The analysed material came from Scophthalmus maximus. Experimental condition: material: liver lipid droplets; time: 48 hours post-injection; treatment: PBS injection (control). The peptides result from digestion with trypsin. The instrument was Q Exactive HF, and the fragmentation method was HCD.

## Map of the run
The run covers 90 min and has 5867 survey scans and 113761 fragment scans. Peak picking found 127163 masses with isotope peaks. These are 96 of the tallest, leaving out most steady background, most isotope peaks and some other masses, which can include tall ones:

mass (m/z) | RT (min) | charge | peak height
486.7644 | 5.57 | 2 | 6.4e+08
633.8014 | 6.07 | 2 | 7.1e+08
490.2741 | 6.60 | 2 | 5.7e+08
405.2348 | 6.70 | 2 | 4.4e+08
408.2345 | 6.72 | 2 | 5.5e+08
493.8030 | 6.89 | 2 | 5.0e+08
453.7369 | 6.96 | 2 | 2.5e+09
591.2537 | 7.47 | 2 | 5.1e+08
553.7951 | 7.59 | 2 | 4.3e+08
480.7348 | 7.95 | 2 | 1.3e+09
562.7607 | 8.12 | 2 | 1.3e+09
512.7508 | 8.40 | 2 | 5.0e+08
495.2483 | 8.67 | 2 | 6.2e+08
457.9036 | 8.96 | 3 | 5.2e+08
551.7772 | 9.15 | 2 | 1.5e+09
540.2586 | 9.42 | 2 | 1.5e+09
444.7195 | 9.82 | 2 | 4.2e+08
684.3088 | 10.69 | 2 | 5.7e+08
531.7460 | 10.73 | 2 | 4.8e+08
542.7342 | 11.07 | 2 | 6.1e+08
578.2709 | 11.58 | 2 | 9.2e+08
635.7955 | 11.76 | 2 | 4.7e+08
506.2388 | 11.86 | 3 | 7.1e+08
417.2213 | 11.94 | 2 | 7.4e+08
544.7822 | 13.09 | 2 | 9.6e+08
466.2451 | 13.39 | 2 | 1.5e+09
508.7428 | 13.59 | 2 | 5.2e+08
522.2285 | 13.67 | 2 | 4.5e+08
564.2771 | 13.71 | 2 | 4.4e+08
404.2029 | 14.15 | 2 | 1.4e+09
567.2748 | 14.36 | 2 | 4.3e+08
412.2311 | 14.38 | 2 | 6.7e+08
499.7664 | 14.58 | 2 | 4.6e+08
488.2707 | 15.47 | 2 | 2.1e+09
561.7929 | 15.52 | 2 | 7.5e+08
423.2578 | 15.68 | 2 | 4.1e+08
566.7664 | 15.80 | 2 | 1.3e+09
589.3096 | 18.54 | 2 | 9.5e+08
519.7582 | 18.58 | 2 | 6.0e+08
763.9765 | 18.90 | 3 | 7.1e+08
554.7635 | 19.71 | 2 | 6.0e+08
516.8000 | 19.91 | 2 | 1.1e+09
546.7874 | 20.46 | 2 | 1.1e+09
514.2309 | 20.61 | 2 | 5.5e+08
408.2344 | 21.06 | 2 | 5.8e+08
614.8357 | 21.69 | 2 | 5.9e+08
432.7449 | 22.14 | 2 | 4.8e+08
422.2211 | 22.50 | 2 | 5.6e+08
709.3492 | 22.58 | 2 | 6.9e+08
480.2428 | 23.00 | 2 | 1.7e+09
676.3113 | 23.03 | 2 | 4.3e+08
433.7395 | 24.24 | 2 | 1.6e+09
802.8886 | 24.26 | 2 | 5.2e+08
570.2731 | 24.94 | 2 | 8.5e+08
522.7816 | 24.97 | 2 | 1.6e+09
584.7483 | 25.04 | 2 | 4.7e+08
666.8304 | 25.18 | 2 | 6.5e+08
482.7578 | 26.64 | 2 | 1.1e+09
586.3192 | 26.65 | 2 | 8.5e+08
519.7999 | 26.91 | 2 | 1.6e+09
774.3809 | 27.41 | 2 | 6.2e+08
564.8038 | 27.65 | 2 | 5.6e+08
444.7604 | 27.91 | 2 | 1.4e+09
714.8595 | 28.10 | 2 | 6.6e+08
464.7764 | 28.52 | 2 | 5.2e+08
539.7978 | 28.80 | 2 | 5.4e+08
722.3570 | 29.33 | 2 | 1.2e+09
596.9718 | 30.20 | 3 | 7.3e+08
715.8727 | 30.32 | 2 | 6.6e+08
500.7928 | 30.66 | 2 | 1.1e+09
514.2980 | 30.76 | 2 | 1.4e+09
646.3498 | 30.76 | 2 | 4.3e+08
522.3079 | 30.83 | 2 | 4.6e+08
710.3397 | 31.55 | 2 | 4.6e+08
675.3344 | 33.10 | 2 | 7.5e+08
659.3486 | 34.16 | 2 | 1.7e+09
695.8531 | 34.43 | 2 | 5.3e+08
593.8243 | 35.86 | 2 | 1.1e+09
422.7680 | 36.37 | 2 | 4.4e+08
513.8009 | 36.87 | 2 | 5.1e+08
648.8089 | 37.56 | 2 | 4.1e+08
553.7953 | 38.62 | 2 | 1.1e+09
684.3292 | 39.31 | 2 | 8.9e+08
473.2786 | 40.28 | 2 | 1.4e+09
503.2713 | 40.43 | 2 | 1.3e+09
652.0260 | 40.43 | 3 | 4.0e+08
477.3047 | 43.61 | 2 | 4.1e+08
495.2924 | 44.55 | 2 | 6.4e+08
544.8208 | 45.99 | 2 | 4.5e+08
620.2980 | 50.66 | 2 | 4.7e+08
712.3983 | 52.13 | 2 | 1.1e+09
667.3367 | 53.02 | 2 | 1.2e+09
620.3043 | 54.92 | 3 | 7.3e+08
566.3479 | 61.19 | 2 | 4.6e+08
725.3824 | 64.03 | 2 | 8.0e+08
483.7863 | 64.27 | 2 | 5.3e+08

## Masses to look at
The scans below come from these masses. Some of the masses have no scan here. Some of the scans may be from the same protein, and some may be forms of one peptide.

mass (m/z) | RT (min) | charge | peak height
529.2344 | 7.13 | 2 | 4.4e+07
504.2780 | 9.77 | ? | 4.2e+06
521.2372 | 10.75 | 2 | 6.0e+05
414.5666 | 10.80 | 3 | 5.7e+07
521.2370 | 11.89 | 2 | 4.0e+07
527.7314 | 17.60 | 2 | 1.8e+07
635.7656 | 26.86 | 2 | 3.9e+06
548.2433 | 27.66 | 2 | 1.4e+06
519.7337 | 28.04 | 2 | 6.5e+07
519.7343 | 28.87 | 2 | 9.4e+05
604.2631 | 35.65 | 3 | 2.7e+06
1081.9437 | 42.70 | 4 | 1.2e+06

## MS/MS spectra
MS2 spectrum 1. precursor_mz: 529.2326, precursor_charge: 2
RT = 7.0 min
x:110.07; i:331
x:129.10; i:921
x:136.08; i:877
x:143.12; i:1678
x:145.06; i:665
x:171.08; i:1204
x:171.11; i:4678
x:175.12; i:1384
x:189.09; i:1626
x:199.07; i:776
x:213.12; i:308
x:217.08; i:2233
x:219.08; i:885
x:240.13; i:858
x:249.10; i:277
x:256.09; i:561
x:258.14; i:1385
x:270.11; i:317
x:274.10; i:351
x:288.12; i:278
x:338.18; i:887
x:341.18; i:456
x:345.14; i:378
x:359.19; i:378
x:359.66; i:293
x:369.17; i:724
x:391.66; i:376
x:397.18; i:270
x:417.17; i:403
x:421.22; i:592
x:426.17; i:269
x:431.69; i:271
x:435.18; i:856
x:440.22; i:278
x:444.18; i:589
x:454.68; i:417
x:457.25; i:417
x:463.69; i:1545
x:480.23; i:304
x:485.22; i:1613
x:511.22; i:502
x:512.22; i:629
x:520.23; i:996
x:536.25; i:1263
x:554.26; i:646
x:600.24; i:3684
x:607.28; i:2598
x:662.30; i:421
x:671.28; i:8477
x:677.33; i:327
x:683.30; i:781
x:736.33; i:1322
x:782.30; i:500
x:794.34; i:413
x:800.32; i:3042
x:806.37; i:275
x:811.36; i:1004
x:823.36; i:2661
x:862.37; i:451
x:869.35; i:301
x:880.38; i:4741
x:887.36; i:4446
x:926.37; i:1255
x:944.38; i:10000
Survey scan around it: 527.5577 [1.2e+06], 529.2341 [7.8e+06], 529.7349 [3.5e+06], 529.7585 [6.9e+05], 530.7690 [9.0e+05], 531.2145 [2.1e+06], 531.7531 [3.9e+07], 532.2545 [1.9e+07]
Peak annotations:
| m/z | ion |
|---|---|
| 175.12 | y1+ |
| 338.18 | y2+ |
| 485.22 | y3+ |
| 600.24 | y4+ |
| 671.28 | y5+ |
| 800.32 | y6+ |
| 887.36 | y7+ |
| 444.18 | y7++ |
| 944.38 | y8+ |
| 171.11 | b2+ |
| 258.14 | b3+ |
| 421.22 | y3-CH4SO+ |
| 536.25 | y4-CH4SO+ |
| 607.28 | y5-CH4SO+ |
| 736.33 | y6-CH4SO+ |
| 391.66 | y6-H2O++ |
| 823.36 | y7-CH4SO+ |
| 869.35 | y7-H2O+ |
| 435.18 | y7-H2O++ |
| 880.38 | y8-CH4SO+ |
| 926.37 | y8-H2O+ |
| 463.69 | y8-H2O++ |
| 240.13 | b3-H2O+ |
| 369.17 | b4-H2O+ |
| 440.22 | b5-H2O+ |
| 143.12 | a2+ |
| 520.23 | prec-H2O++ |
| 145.06 | internal GS |
| 189.09 | internal SE-CO |
| 199.07 | internal SE-H2O |
| 217.08 | internal SE |
| 256.09 | internal GSE-H2O |
| 270.11 | internal SEA-H2O |
| 274.10 | internal GSE |
| 288.12 | internal SEA |
| 345.14 | internal GSEA |
| 136.08 | Imm-Y |
Peptide: LGSEADM[+15.9949]YR
How sure: 99%
Runners-up: n/a
Protein: Putative fibrinogen gamma chain (SMAX5B_011451, A0A2U9BMP2)

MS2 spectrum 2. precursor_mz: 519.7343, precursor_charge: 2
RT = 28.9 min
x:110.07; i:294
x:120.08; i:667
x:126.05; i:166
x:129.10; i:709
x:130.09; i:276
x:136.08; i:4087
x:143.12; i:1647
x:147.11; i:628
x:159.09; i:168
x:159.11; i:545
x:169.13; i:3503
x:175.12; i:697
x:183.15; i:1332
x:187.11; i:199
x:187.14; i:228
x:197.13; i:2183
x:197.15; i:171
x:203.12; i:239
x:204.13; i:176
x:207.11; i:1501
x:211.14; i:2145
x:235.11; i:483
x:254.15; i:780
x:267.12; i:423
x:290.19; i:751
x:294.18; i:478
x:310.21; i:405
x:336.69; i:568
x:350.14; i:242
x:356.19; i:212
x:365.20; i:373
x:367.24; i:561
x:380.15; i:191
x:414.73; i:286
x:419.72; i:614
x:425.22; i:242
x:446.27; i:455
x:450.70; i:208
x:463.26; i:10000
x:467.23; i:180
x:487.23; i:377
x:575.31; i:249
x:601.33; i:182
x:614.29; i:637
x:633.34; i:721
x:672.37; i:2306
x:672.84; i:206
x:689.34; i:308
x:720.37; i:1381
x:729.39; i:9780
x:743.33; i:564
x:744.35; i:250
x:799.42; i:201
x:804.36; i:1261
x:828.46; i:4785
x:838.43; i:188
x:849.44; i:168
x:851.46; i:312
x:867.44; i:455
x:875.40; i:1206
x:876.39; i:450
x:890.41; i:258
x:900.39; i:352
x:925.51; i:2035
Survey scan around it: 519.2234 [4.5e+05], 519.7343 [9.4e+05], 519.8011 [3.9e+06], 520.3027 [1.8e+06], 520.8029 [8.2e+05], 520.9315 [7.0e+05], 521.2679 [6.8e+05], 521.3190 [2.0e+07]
Peak annotations:
| m/z | ion |
|---|---|
| 147.11 | y1+ |
| 294.18 | y2+ |
| 425.22 | y3+ |
| 689.34 | y5+ |
| 804.36 | y6+ |
| 875.40 | y7+ |
| 235.11 | b2+ |
| 350.14 | b3+ |
| 129.10 | y1-H2O+ |
| 130.09 | y1-NH3+ |
| 207.11 | a2+ |
| 120.08 | Imm-F |
| 136.08 | Imm-Y |
Peptide: YADYTMFK
How sure: 99%
Runners-up: n/a
Protein: Putative fibrinogen gamma chain (SMAX5B_011451, A0A2U9BMP2)
Probable co-eluting peptide: IPVGPETLGR, 2+, precursor 519.80. Ions: y1+ 175.12, b2+ 211.14, b3+ 310.21, b4+ 367.24, y4+ 446.27, y5+ 575.31, y6+ 672.37, y7+ 729.39, y8+ 828.46, y9+ 925.51

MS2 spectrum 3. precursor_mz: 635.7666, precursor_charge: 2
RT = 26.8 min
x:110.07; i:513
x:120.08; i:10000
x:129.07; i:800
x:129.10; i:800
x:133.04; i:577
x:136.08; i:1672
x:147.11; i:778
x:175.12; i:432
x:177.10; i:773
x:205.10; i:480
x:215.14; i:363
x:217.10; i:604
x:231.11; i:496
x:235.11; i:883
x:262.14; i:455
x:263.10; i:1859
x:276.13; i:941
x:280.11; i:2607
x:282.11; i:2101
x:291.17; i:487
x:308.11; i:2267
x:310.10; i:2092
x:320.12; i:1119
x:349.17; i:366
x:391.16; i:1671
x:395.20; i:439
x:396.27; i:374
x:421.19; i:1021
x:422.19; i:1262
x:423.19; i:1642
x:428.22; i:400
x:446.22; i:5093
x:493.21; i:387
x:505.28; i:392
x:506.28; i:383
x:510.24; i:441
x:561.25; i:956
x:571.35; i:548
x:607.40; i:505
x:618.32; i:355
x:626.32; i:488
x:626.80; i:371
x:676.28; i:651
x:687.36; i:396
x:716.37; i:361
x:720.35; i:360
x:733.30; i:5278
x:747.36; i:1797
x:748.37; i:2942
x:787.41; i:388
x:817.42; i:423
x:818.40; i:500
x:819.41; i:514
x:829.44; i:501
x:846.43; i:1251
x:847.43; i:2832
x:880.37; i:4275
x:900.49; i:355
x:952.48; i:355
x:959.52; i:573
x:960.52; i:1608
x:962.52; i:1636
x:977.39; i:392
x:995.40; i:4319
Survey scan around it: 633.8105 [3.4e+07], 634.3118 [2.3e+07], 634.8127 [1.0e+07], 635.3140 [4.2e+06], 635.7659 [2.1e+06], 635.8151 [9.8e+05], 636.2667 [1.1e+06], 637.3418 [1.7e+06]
Peak annotations:
| m/z | ion |
|---|---|
| 147.11 | y1+ |
| 262.14 | y2+ |
| 349.17 | y3+ |
| 446.22 | y4+ |
| 561.25 | y5+ |
| 676.28 | y6+ |
| 733.30 | y7+ |
| 880.37 | y8+ |
| 995.40 | y9+ |
| 129.07 | b2+ |
| 276.13 | b3+ |
| 391.16 | b4+ |
| 129.10 | y1-H2O+ |
| 428.22 | y4-H2O+ |
| 977.39 | y9-H2O+ |
| 177.10 | internal GF-CO |
| 205.10 | internal GF |
| 235.11 | internal FD-CO |
| 263.10 | internal FD |
| 320.12 | internal GFD |
| 120.08 | Imm-F |
Peptide: AGFDFGDDPSDK
How sure: 99%
Runners-up: n/a
Protein: Putative fibrinogen gamma chain (SMAX5B_011451, A0A2U9BMP2)

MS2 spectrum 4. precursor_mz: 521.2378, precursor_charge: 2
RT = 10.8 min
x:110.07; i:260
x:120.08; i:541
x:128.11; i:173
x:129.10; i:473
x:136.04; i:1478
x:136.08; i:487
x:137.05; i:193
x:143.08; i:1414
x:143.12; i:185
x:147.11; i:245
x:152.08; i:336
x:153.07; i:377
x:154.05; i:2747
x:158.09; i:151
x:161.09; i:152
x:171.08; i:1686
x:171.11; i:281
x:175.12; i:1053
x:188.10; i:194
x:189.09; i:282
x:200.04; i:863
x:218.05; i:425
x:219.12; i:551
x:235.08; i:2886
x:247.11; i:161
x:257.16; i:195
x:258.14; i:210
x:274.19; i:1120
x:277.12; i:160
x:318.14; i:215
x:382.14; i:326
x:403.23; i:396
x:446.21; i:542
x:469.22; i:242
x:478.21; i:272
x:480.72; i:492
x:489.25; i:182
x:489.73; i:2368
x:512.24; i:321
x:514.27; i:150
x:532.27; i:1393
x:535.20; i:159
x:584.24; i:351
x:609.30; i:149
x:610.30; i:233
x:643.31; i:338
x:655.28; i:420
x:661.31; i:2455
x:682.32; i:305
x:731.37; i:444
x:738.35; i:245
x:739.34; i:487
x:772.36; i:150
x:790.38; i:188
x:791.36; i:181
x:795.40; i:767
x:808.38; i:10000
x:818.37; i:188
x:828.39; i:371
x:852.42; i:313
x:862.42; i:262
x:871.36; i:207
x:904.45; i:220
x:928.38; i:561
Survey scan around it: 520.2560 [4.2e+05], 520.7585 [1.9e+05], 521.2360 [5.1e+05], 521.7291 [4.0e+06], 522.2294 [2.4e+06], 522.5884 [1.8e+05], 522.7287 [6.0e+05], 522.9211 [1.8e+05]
Relative to scan 1, the neutral mass is about 15.99 Da lighter. The peaks in common include scan 1's b2+, b3+ and y1+. Moved by the same mass: scan 1's y3+ to 469.22, y4+ to 584.24, y5+ to 655.28, y7+ to 871.36, y8+ to 928.38.
Peak annotations:
| m/z | ion |
|---|---|
| 175.12 | y1+ |
| 469.22 | y3+ |
| 584.24 | y4+ |
| 655.28 | y5+ |
| 871.36 | y7+ |
| 928.38 | y8+ |
| 171.11 | b2+ |
| 258.14 | b3+ |
| 158.09 | y1-NH3+ |
| 143.12 | a2+ |
| 512.24 | prec-H2O++ |
| 136.08 | Imm-Y |
Peptide: LGSEADMYR
How sure: 90%
Runners-up: n/a
Protein: Putative fibrinogen gamma chain (SMAX5B_011451, A0A2U9BMP2)

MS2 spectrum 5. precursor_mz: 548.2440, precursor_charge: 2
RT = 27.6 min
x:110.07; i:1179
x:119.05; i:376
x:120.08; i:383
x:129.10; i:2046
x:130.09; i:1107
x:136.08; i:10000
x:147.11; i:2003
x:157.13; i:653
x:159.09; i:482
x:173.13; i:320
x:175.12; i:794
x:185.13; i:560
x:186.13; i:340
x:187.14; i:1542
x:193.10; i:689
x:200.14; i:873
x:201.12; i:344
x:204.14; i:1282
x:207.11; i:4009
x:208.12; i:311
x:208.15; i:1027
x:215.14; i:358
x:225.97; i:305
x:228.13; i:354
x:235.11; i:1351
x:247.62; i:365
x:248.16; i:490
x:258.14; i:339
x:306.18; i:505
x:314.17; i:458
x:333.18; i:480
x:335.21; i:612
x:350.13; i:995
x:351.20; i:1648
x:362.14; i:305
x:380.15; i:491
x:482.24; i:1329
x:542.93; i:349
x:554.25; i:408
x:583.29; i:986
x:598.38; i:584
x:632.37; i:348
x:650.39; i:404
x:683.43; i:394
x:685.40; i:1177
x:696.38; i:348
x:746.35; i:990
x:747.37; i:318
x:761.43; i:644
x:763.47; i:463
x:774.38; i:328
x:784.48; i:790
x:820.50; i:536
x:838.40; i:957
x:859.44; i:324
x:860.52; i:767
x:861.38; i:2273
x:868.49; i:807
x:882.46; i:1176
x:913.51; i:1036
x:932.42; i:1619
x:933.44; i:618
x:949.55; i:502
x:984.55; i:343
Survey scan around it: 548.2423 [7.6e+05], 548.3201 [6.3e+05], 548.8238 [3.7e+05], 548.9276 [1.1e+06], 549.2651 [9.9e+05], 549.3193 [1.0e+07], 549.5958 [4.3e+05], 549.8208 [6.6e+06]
Peak annotations:
| m/z | ion |
|---|---|
| 147.11 | y1+ |
| 482.24 | y3+ |
| 583.29 | y4+ |
| 746.35 | y5+ |
| 861.38 | y6+ |
| 932.42 | y7+ |
| 235.11 | b2+ |
| 350.13 | b3+ |
| 129.10 | y1-H2O+ |
| 130.09 | y1-NH3+ |
| 207.11 | a2+ |
| 120.08 | Imm-F |
| 136.08 | Imm-Y |
Peptide: YADYTM[+57.0215]FK
How sure: 25%
Runners-up: YADYTMFK[+57.0215], probability 5%
Protein: Putative fibrinogen gamma chain (SMAX5B_011451, A0A2U9BMP2), if the peptide is right

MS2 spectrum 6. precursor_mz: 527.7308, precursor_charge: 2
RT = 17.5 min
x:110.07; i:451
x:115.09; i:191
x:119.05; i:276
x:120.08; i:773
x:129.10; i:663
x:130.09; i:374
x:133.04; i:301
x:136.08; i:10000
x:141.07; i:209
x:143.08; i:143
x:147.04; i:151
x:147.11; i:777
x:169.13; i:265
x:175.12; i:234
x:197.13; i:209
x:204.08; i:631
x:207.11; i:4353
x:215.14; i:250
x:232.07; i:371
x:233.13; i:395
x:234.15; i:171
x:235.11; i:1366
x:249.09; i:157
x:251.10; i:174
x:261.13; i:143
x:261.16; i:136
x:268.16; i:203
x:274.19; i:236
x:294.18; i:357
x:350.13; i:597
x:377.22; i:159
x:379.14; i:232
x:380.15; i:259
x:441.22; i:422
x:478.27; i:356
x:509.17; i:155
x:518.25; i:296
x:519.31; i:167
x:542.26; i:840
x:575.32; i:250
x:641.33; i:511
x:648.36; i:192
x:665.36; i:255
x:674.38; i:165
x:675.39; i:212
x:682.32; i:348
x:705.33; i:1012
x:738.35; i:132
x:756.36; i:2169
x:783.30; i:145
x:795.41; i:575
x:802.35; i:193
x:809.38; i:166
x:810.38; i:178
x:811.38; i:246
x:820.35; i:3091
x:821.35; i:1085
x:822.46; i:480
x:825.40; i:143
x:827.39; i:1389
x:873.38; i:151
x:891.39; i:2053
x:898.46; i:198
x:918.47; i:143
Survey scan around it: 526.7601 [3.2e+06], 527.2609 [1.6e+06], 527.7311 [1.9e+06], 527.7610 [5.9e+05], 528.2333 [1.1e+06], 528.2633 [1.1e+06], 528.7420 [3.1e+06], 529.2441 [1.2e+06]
Compared with scan 2, the neutral mass is about 15.99 Da heavier. The peaks in common include scan 2's b2+, b3+, y1+ and y2+. Moved by the same mass: scan 2's y3+ to 441.22, y5+ to 705.33, y6+ to 820.35, y7+ to 891.39.
Peak annotations:
| m/z | ion |
|---|---|
| 147.11 | y1+ |
| 294.18 | y2+ |
| 441.22 | y3+ |
| 542.26 | y4+ |
| 705.33 | y5+ |
| 820.35 | y6+ |
| 891.39 | y7+ |
| 235.11 | b2+ |
| 350.13 | b3+ |
| 129.10 | y1-H2O+ |
| 130.09 | y1-NH3+ |
| 377.22 | y3-CH4SO+ |
| 478.27 | y4-CH4SO+ |
| 641.33 | y5-CH4SO+ |
| 756.36 | y6-CH4SO+ |
| 802.35 | y6-H2O+ |
| 827.39 | y7-CH4SO+ |
| 873.38 | y7-H2O+ |
| 207.11 | a2+ |
| 249.09 | internal TM[+15.9949] |
| 380.15 | internal DYT |
| 120.08 | Imm-F |
| 136.08 | Imm-Y |
Peptide: YADYTM[+15.9949]FK
How sure: 99%
Runners-up: n/a
Protein: Putative fibrinogen gamma chain (SMAX5B_011451, A0A2U9BMP2)

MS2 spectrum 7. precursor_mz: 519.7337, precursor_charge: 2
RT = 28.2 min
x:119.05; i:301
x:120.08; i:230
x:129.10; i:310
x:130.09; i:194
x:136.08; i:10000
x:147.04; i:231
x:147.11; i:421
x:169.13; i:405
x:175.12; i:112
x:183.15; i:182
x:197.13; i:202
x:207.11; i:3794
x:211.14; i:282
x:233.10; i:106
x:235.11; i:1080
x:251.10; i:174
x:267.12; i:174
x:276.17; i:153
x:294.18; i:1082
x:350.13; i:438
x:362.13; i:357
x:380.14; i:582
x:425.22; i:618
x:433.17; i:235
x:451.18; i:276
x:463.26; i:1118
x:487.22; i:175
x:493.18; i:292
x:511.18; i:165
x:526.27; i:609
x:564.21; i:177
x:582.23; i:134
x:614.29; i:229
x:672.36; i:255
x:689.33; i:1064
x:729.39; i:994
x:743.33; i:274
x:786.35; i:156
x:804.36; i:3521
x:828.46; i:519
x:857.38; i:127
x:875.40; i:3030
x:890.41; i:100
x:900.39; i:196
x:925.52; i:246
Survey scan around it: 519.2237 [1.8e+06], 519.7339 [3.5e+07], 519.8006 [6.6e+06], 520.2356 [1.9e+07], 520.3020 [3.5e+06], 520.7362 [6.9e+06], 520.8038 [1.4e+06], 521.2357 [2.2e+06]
Same precursor as scan 2. The peaks in common include that scan's b2+, b3+, y1+, y2+, y3+, y5+, y6+ and y7+.
Peak annotations:
| m/z | ion |
|---|---|
| 147.11 | y1+ |
| 294.18 | y2+ |
| 425.22 | y3+ |
| 526.27 | y4+ |
| 689.33 | y5+ |
| 804.36 | y6+ |
| 875.40 | y7+ |
| 235.11 | b2+ |
| 350.13 | b3+ |
| 129.10 | y1-H2O+ |
| 130.09 | y1-NH3+ |
| 276.17 | y2-H2O+ |
| 786.35 | y6-H2O+ |
| 857.38 | y7-H2O+ |
| 207.11 | a2+ |
| 233.10 | internal TM |
| 362.13 | internal DYT-H2O |
| 380.14 | internal DYT |
| 451.18 | internal ADYT |
| 511.18 | internal DYTM |
| 120.08 | Imm-F |
| 136.08 | Imm-Y |
Peptide: YADYTMFK
How sure: 99%
Runners-up: n/a
Protein: Putative fibrinogen gamma chain (SMAX5B_011451, A0A2U9BMP2)

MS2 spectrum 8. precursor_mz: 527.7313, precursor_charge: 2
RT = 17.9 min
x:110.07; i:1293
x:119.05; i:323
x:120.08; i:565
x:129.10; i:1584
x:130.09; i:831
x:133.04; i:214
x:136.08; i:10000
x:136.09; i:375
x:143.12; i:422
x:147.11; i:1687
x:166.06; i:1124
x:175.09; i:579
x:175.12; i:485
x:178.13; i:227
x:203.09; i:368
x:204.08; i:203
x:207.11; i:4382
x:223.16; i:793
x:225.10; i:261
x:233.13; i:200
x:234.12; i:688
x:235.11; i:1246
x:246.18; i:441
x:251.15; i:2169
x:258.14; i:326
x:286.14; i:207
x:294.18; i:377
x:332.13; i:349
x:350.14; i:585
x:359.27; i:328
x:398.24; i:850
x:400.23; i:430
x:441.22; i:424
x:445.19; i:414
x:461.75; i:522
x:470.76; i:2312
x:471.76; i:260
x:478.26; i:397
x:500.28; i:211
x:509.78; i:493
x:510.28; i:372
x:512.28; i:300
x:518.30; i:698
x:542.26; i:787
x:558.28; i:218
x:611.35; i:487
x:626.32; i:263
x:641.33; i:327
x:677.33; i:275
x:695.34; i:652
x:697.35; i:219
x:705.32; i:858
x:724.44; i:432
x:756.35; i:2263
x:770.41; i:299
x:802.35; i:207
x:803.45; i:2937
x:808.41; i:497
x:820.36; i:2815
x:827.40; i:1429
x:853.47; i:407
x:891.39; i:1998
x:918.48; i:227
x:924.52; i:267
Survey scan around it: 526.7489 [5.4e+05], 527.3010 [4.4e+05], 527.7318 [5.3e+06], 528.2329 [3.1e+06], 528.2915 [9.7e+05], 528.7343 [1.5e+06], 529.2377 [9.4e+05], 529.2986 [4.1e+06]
The same precursor as scan 6 and at about the same time. Recurring here: scan 6's b3+, y1+, y2+, y3+, y4+, y5+, y6+ and y7+.
Peak annotations:
| m/z | ion |
|---|---|
| 147.11 | y1+ |
| 294.18 | y2+ |
| 441.22 | y3+ |
| 542.26 | y4+ |
| 705.32 | y5+ |
| 820.36 | y6+ |
| 891.39 | y7+ |
| 235.11 | b2+ |
| 350.14 | b3+ |
| 129.10 | y1-H2O+ |
| 130.09 | y1-NH3+ |
| 478.26 | y4-CH4SO+ |
| 641.33 | y5-CH4SO+ |
| 756.35 | y6-CH4SO+ |
| 802.35 | y6-H2O+ |
| 827.40 | y7-CH4SO+ |
| 332.13 | b3-H2O+ |
| 207.11 | a2+ |
| 120.08 | Imm-F |
| 136.08 | Imm-Y |
Peptide: YADYTM[+15.9949]FK
How sure: 99%
Runners-up: n/a
Protein: Putative fibrinogen gamma chain (SMAX5B_011451, A0A2U9BMP2)

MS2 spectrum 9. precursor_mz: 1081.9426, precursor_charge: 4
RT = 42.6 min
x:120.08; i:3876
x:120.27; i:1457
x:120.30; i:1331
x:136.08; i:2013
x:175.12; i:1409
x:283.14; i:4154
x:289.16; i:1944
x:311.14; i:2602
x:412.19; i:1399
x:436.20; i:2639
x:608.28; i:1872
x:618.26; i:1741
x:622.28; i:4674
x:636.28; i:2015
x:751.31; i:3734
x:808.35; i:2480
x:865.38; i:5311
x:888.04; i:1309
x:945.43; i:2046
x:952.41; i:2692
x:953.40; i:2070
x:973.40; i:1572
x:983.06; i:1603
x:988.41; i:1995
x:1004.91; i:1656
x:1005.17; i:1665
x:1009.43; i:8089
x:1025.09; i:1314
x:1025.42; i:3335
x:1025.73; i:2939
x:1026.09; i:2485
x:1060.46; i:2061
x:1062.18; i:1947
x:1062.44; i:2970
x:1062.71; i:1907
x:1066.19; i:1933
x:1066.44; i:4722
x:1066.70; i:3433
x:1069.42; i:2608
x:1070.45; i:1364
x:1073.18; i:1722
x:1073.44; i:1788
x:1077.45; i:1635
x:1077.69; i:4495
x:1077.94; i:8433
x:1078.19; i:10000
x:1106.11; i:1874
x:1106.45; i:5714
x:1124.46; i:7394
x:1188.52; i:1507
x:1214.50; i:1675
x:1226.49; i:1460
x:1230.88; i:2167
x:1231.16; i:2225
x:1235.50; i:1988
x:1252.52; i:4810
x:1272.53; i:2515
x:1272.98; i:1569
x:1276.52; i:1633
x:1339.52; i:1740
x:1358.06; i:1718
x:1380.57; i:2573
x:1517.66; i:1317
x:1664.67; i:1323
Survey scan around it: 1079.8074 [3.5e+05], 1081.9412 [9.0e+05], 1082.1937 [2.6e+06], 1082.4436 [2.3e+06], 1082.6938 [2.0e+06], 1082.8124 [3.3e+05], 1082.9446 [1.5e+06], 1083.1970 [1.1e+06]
Peak annotations:
| m/z | ion |
|---|---|
| 175.12 | y1+ |
| 289.16 | y2+ |
| 436.20 | y3+ |
| 622.28 | y4+ |
| 808.35 | y5+ |
| 865.38 | y6+ |
| 952.41 | y7+ |
| 1009.43 | y8+ |
| 1124.46 | y9+ |
| 1252.52 | y10+ |
| 1380.57 | y11+ |
| 311.14 | b2+ |
| 412.19 | b3+ |
| 636.28 | b5+ |
| 751.31 | b6+ |
| 1214.50 | b10+ |
| 1664.67 | b14+ |
| 1025.09 | b26+++ |
| 1106.11 | b28+++ |
| 1060.46 | y9-CH4SO+ |
| 1106.45 | y9-H2O+ |
| 1188.52 | y10-CH4SO+ |
| 1235.50 | y10-NH3+ |
| 618.26 | b5-H2O+ |
| 283.14 | a2+ |
| 608.28 | a5+ |
| 1077.45 | prec-H2O++++ |
| 1077.69 | prec-NH3++++ |
| 120.08 | Imm-F |
| 136.08 | Imm-Y |
| 1025.42 | b26+++ iso1 |
| 1077.94 | prec-NH3++++ iso1 |
| 1078.19 | prec-NH3++++ iso2 |
Peptide: FYTSHN[+0.9840]GMQFSTFDKDNDKYDGNC[+57.0215]AQQDGSGWWM[+15.9949]NR
How sure: 45%
Runners-up: FYTSHNGMQFSTFDKDN[+0.9840]DKYDGNC[+57.0215]AQQDGSGWWM[+15.9949]NR, probability 10%; FYTSHNGMQFSTFDKDNDKYDGN[+0.9840]C[+57.0215]AQQDGSGWWM[+15.9949]NR, probability 10%
Protein: Putative fibrinogen gamma chain (SMAX5B_011451, A0A2U9BMP2), if the peptide is right

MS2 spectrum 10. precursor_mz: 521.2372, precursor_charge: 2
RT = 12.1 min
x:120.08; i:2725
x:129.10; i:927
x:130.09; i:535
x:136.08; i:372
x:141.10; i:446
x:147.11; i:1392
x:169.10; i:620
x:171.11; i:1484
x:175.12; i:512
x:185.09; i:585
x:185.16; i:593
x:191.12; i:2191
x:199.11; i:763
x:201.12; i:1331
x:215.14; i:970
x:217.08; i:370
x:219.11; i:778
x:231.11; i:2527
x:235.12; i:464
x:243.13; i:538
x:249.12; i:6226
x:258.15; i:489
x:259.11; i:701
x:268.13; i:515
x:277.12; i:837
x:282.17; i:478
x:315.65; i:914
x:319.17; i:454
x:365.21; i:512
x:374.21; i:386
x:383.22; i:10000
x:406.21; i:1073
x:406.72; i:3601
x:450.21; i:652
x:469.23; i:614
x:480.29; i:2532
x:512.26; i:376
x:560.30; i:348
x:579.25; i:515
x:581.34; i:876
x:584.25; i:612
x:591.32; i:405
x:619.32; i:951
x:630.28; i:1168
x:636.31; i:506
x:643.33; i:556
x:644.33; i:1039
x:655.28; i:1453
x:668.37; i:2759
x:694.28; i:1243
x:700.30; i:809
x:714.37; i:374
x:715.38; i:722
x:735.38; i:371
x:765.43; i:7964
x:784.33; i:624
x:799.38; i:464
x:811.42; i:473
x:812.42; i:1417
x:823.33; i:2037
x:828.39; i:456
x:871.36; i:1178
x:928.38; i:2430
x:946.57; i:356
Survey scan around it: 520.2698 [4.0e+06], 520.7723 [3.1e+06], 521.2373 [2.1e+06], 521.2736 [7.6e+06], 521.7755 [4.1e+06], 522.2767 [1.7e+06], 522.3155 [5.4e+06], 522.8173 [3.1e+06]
Same precursor as scan 4. Recurring here: scan 4's b2+, b3+, y1+, y3+, y4+, y5+, y7+ and y8+.
Peak annotations:
| m/z | ion |
|---|---|
| 175.12 | y1+ |
| 469.23 | y3+ |
| 584.25 | y4+ |
| 655.28 | y5+ |
| 784.33 | y6+ |
| 871.36 | y7+ |
| 928.38 | y8+ |
| 171.11 | b2+ |
| 258.15 | b3+ |
| 136.08 | Imm-Y |
Peptide: LGSEADMYR
How sure: 90%
Runners-up: n/a
Protein: Putative fibrinogen gamma chain (SMAX5B_011451, A0A2U9BMP2)
Probable co-eluting peptide: EFPSTPHVK, 2+, precursor 521.27. Ions: y1+ 147.11, b2+ 277.12, y4+ 480.29, y5+ 581.34, y6+ 668.37, y7+ 765.43

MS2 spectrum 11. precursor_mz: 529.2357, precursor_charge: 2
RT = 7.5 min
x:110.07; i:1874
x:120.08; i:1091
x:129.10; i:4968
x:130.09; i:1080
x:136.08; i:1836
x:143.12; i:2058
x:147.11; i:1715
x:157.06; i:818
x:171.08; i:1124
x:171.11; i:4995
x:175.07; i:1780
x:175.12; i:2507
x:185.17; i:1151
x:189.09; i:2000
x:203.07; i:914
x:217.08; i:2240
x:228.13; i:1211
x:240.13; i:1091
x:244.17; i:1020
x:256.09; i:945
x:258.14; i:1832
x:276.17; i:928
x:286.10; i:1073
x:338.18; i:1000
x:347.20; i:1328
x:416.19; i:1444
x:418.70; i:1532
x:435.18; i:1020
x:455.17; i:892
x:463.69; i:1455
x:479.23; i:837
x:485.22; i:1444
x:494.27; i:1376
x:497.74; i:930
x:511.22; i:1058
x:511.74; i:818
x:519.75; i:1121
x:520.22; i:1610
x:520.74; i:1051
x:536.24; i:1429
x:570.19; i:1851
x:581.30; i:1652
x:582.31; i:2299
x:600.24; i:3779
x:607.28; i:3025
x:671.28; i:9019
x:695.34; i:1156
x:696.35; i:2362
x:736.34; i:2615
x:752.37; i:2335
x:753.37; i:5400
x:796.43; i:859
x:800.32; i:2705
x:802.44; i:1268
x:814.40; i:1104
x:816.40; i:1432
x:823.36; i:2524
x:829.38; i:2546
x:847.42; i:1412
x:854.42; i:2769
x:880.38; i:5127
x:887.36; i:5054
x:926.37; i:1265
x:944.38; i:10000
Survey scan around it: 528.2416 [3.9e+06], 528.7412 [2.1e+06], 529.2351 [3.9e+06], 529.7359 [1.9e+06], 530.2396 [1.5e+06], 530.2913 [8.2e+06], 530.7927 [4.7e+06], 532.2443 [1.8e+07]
The same precursor as scan 1. The peaks in common include scan 1's y1+, y2+, y3+, y4+, y5+, y6+, y7+ and y8+.
Peak annotations:
| m/z | ion |
|---|---|
| 175.12 | y1+ |
| 338.18 | y2+ |
| 485.22 | y3+ |
| 600.24 | y4+ |
| 671.28 | y5+ |
| 800.32 | y6+ |
| 887.36 | y7+ |
| 944.38 | y8+ |
| 171.11 | b2+ |
| 258.14 | b3+ |
| 536.24 | y4-CH4SO+ |
| 607.28 | y5-CH4SO+ |
| 823.36 | y7-CH4SO+ |
| 435.18 | y7-H2O++ |
| 880.38 | y8-CH4SO+ |
| 926.37 | y8-H2O+ |
| 463.69 | y8-H2O++ |
| 240.13 | b3-H2O+ |
| 143.12 | a2+ |
| 520.22 | prec-H2O++ |
| 136.08 | Imm-Y |
Peptide: LGSEADM[+15.9949]YR
How sure: 99%
Runners-up: n/a
Protein: Putative fibrinogen gamma chain (SMAX5B_011451, A0A2U9BMP2)
Probable co-eluting peptide: DSTGNSFATR, 2+, precursor 528.24. Ions: b2+ 203.07, y2+ 276.17, y3+ 347.20, y4+ 494.27, y5+ 581.30, y6+ 695.34, y7+ 752.37

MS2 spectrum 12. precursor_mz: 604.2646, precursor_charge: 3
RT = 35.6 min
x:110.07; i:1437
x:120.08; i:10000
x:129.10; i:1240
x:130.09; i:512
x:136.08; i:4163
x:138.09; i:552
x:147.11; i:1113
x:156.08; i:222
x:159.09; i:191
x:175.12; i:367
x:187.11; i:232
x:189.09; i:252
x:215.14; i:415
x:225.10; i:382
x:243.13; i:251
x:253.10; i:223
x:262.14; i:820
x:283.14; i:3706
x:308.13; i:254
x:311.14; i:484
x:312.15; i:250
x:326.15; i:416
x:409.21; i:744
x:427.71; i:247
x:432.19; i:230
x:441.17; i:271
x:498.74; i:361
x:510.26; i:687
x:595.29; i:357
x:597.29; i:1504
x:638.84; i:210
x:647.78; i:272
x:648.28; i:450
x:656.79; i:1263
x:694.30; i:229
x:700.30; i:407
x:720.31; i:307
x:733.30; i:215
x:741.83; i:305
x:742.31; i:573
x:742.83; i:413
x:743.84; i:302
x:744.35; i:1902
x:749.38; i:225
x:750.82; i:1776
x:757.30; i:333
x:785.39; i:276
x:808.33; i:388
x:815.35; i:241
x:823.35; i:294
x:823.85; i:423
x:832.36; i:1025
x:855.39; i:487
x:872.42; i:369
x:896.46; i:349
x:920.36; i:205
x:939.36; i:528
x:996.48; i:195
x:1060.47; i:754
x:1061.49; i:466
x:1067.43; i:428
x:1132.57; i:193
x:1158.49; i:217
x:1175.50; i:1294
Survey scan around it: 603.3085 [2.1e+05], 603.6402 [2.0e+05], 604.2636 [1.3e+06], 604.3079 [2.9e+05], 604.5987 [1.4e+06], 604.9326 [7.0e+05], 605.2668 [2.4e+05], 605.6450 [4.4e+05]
Peak annotations:
| m/z | ion |
|---|---|
| 147.11 | y1+ |
| 262.14 | y2+ |
| 409.21 | y3+ |
| 510.26 | y4+ |
| 597.29 | y5+ |
| 744.35 | y6+ |
| 872.42 | y7+ |
| 1060.47 | y9+ |
| 1175.50 | y10+ |
| 656.79 | y11++ |
| 700.30 | y12++ |
| 750.82 | y13++ |
| 832.36 | y14++ |
| 311.14 | b2+ |
| 808.33 | b7+ |
| 939.36 | b8+ |
| 1067.43 | b9+ |
| 129.10 | y1-H2O+ |
| 130.09 | y1-NH3+ |
| 855.39 | y7-NH3+ |
| 427.71 | y7-H2O++ |
| 1158.49 | y10-NH3+ |
| 647.78 | y11-H2O++ |
| 741.83 | y13-H2O++ |
| 742.31 | y13-NH3++ |
| 823.35 | y14-H2O++ |
| 283.14 | a2+ |
| 189.09 | internal TS |
| 225.10 | internal SH |
| 308.13 | internal TSH-H2O |
| 326.15 | internal TSH |
| 441.17 | internal TSHN[+0.9840] |
| 110.07 | Imm-H |
| 120.08 | Imm-F |
| 136.08 | Imm-Y |
| 823.85 | y14-H2O++ iso1 |
Peptide: FYTSHN[+0.9840]GMQFSTFDK
How sure: 99%
Runners-up: n/a
Protein: Putative fibrinogen gamma chain (SMAX5B_011451, A0A2U9BMP2)

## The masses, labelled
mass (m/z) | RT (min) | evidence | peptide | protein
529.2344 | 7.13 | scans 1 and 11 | LGSEADM[+15.9949]YR | Putative fibrinogen gamma chain (A0A2U9BMP2)
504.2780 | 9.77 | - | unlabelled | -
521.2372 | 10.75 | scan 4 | LGSEADMYR | Putative fibrinogen gamma chain (A0A2U9BMP2)
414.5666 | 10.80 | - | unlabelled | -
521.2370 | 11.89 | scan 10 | LGSEADMYR | Putative fibrinogen gamma chain (A0A2U9BMP2)
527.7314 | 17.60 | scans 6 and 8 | YADYTM[+15.9949]FK | Putative fibrinogen gamma chain (A0A2U9BMP2)
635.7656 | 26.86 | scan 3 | AGFDFGDDPSDK | Putative fibrinogen gamma chain (A0A2U9BMP2)
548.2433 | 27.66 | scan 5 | YADYTM[+57.0215]FK (only a guess) | Putative fibrinogen gamma chain (A0A2U9BMP2), if the peptide is right
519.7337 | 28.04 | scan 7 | YADYTMFK | Putative fibrinogen gamma chain (A0A2U9BMP2)
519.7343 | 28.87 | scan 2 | YADYTMFK | Putative fibrinogen gamma chain (A0A2U9BMP2)
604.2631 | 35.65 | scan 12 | FYTSHN[+0.9840]GMQFSTFDK | Putative fibrinogen gamma chain (A0A2U9BMP2)
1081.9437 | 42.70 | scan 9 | FYTSHN[+0.9840]GMQFSTFDKDNDKYDGNC[+57.0215]AQQDGSGWWM[+15.9949]NR (only a guess) | Putative fibrinogen gamma chain (A0A2U9BMP2), if the peptide is right

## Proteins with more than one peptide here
- Scans 1, 2, 3, 4, 6, 7, 8, 10, 11 and 12: 4 peptides of Putative fibrinogen gamma chain (SMAX5B_011451, A0A2U9BMP2). These scans cover residues 279-295 and 311-337 of its 431 residues. Scans 5 and 9 may belong here too.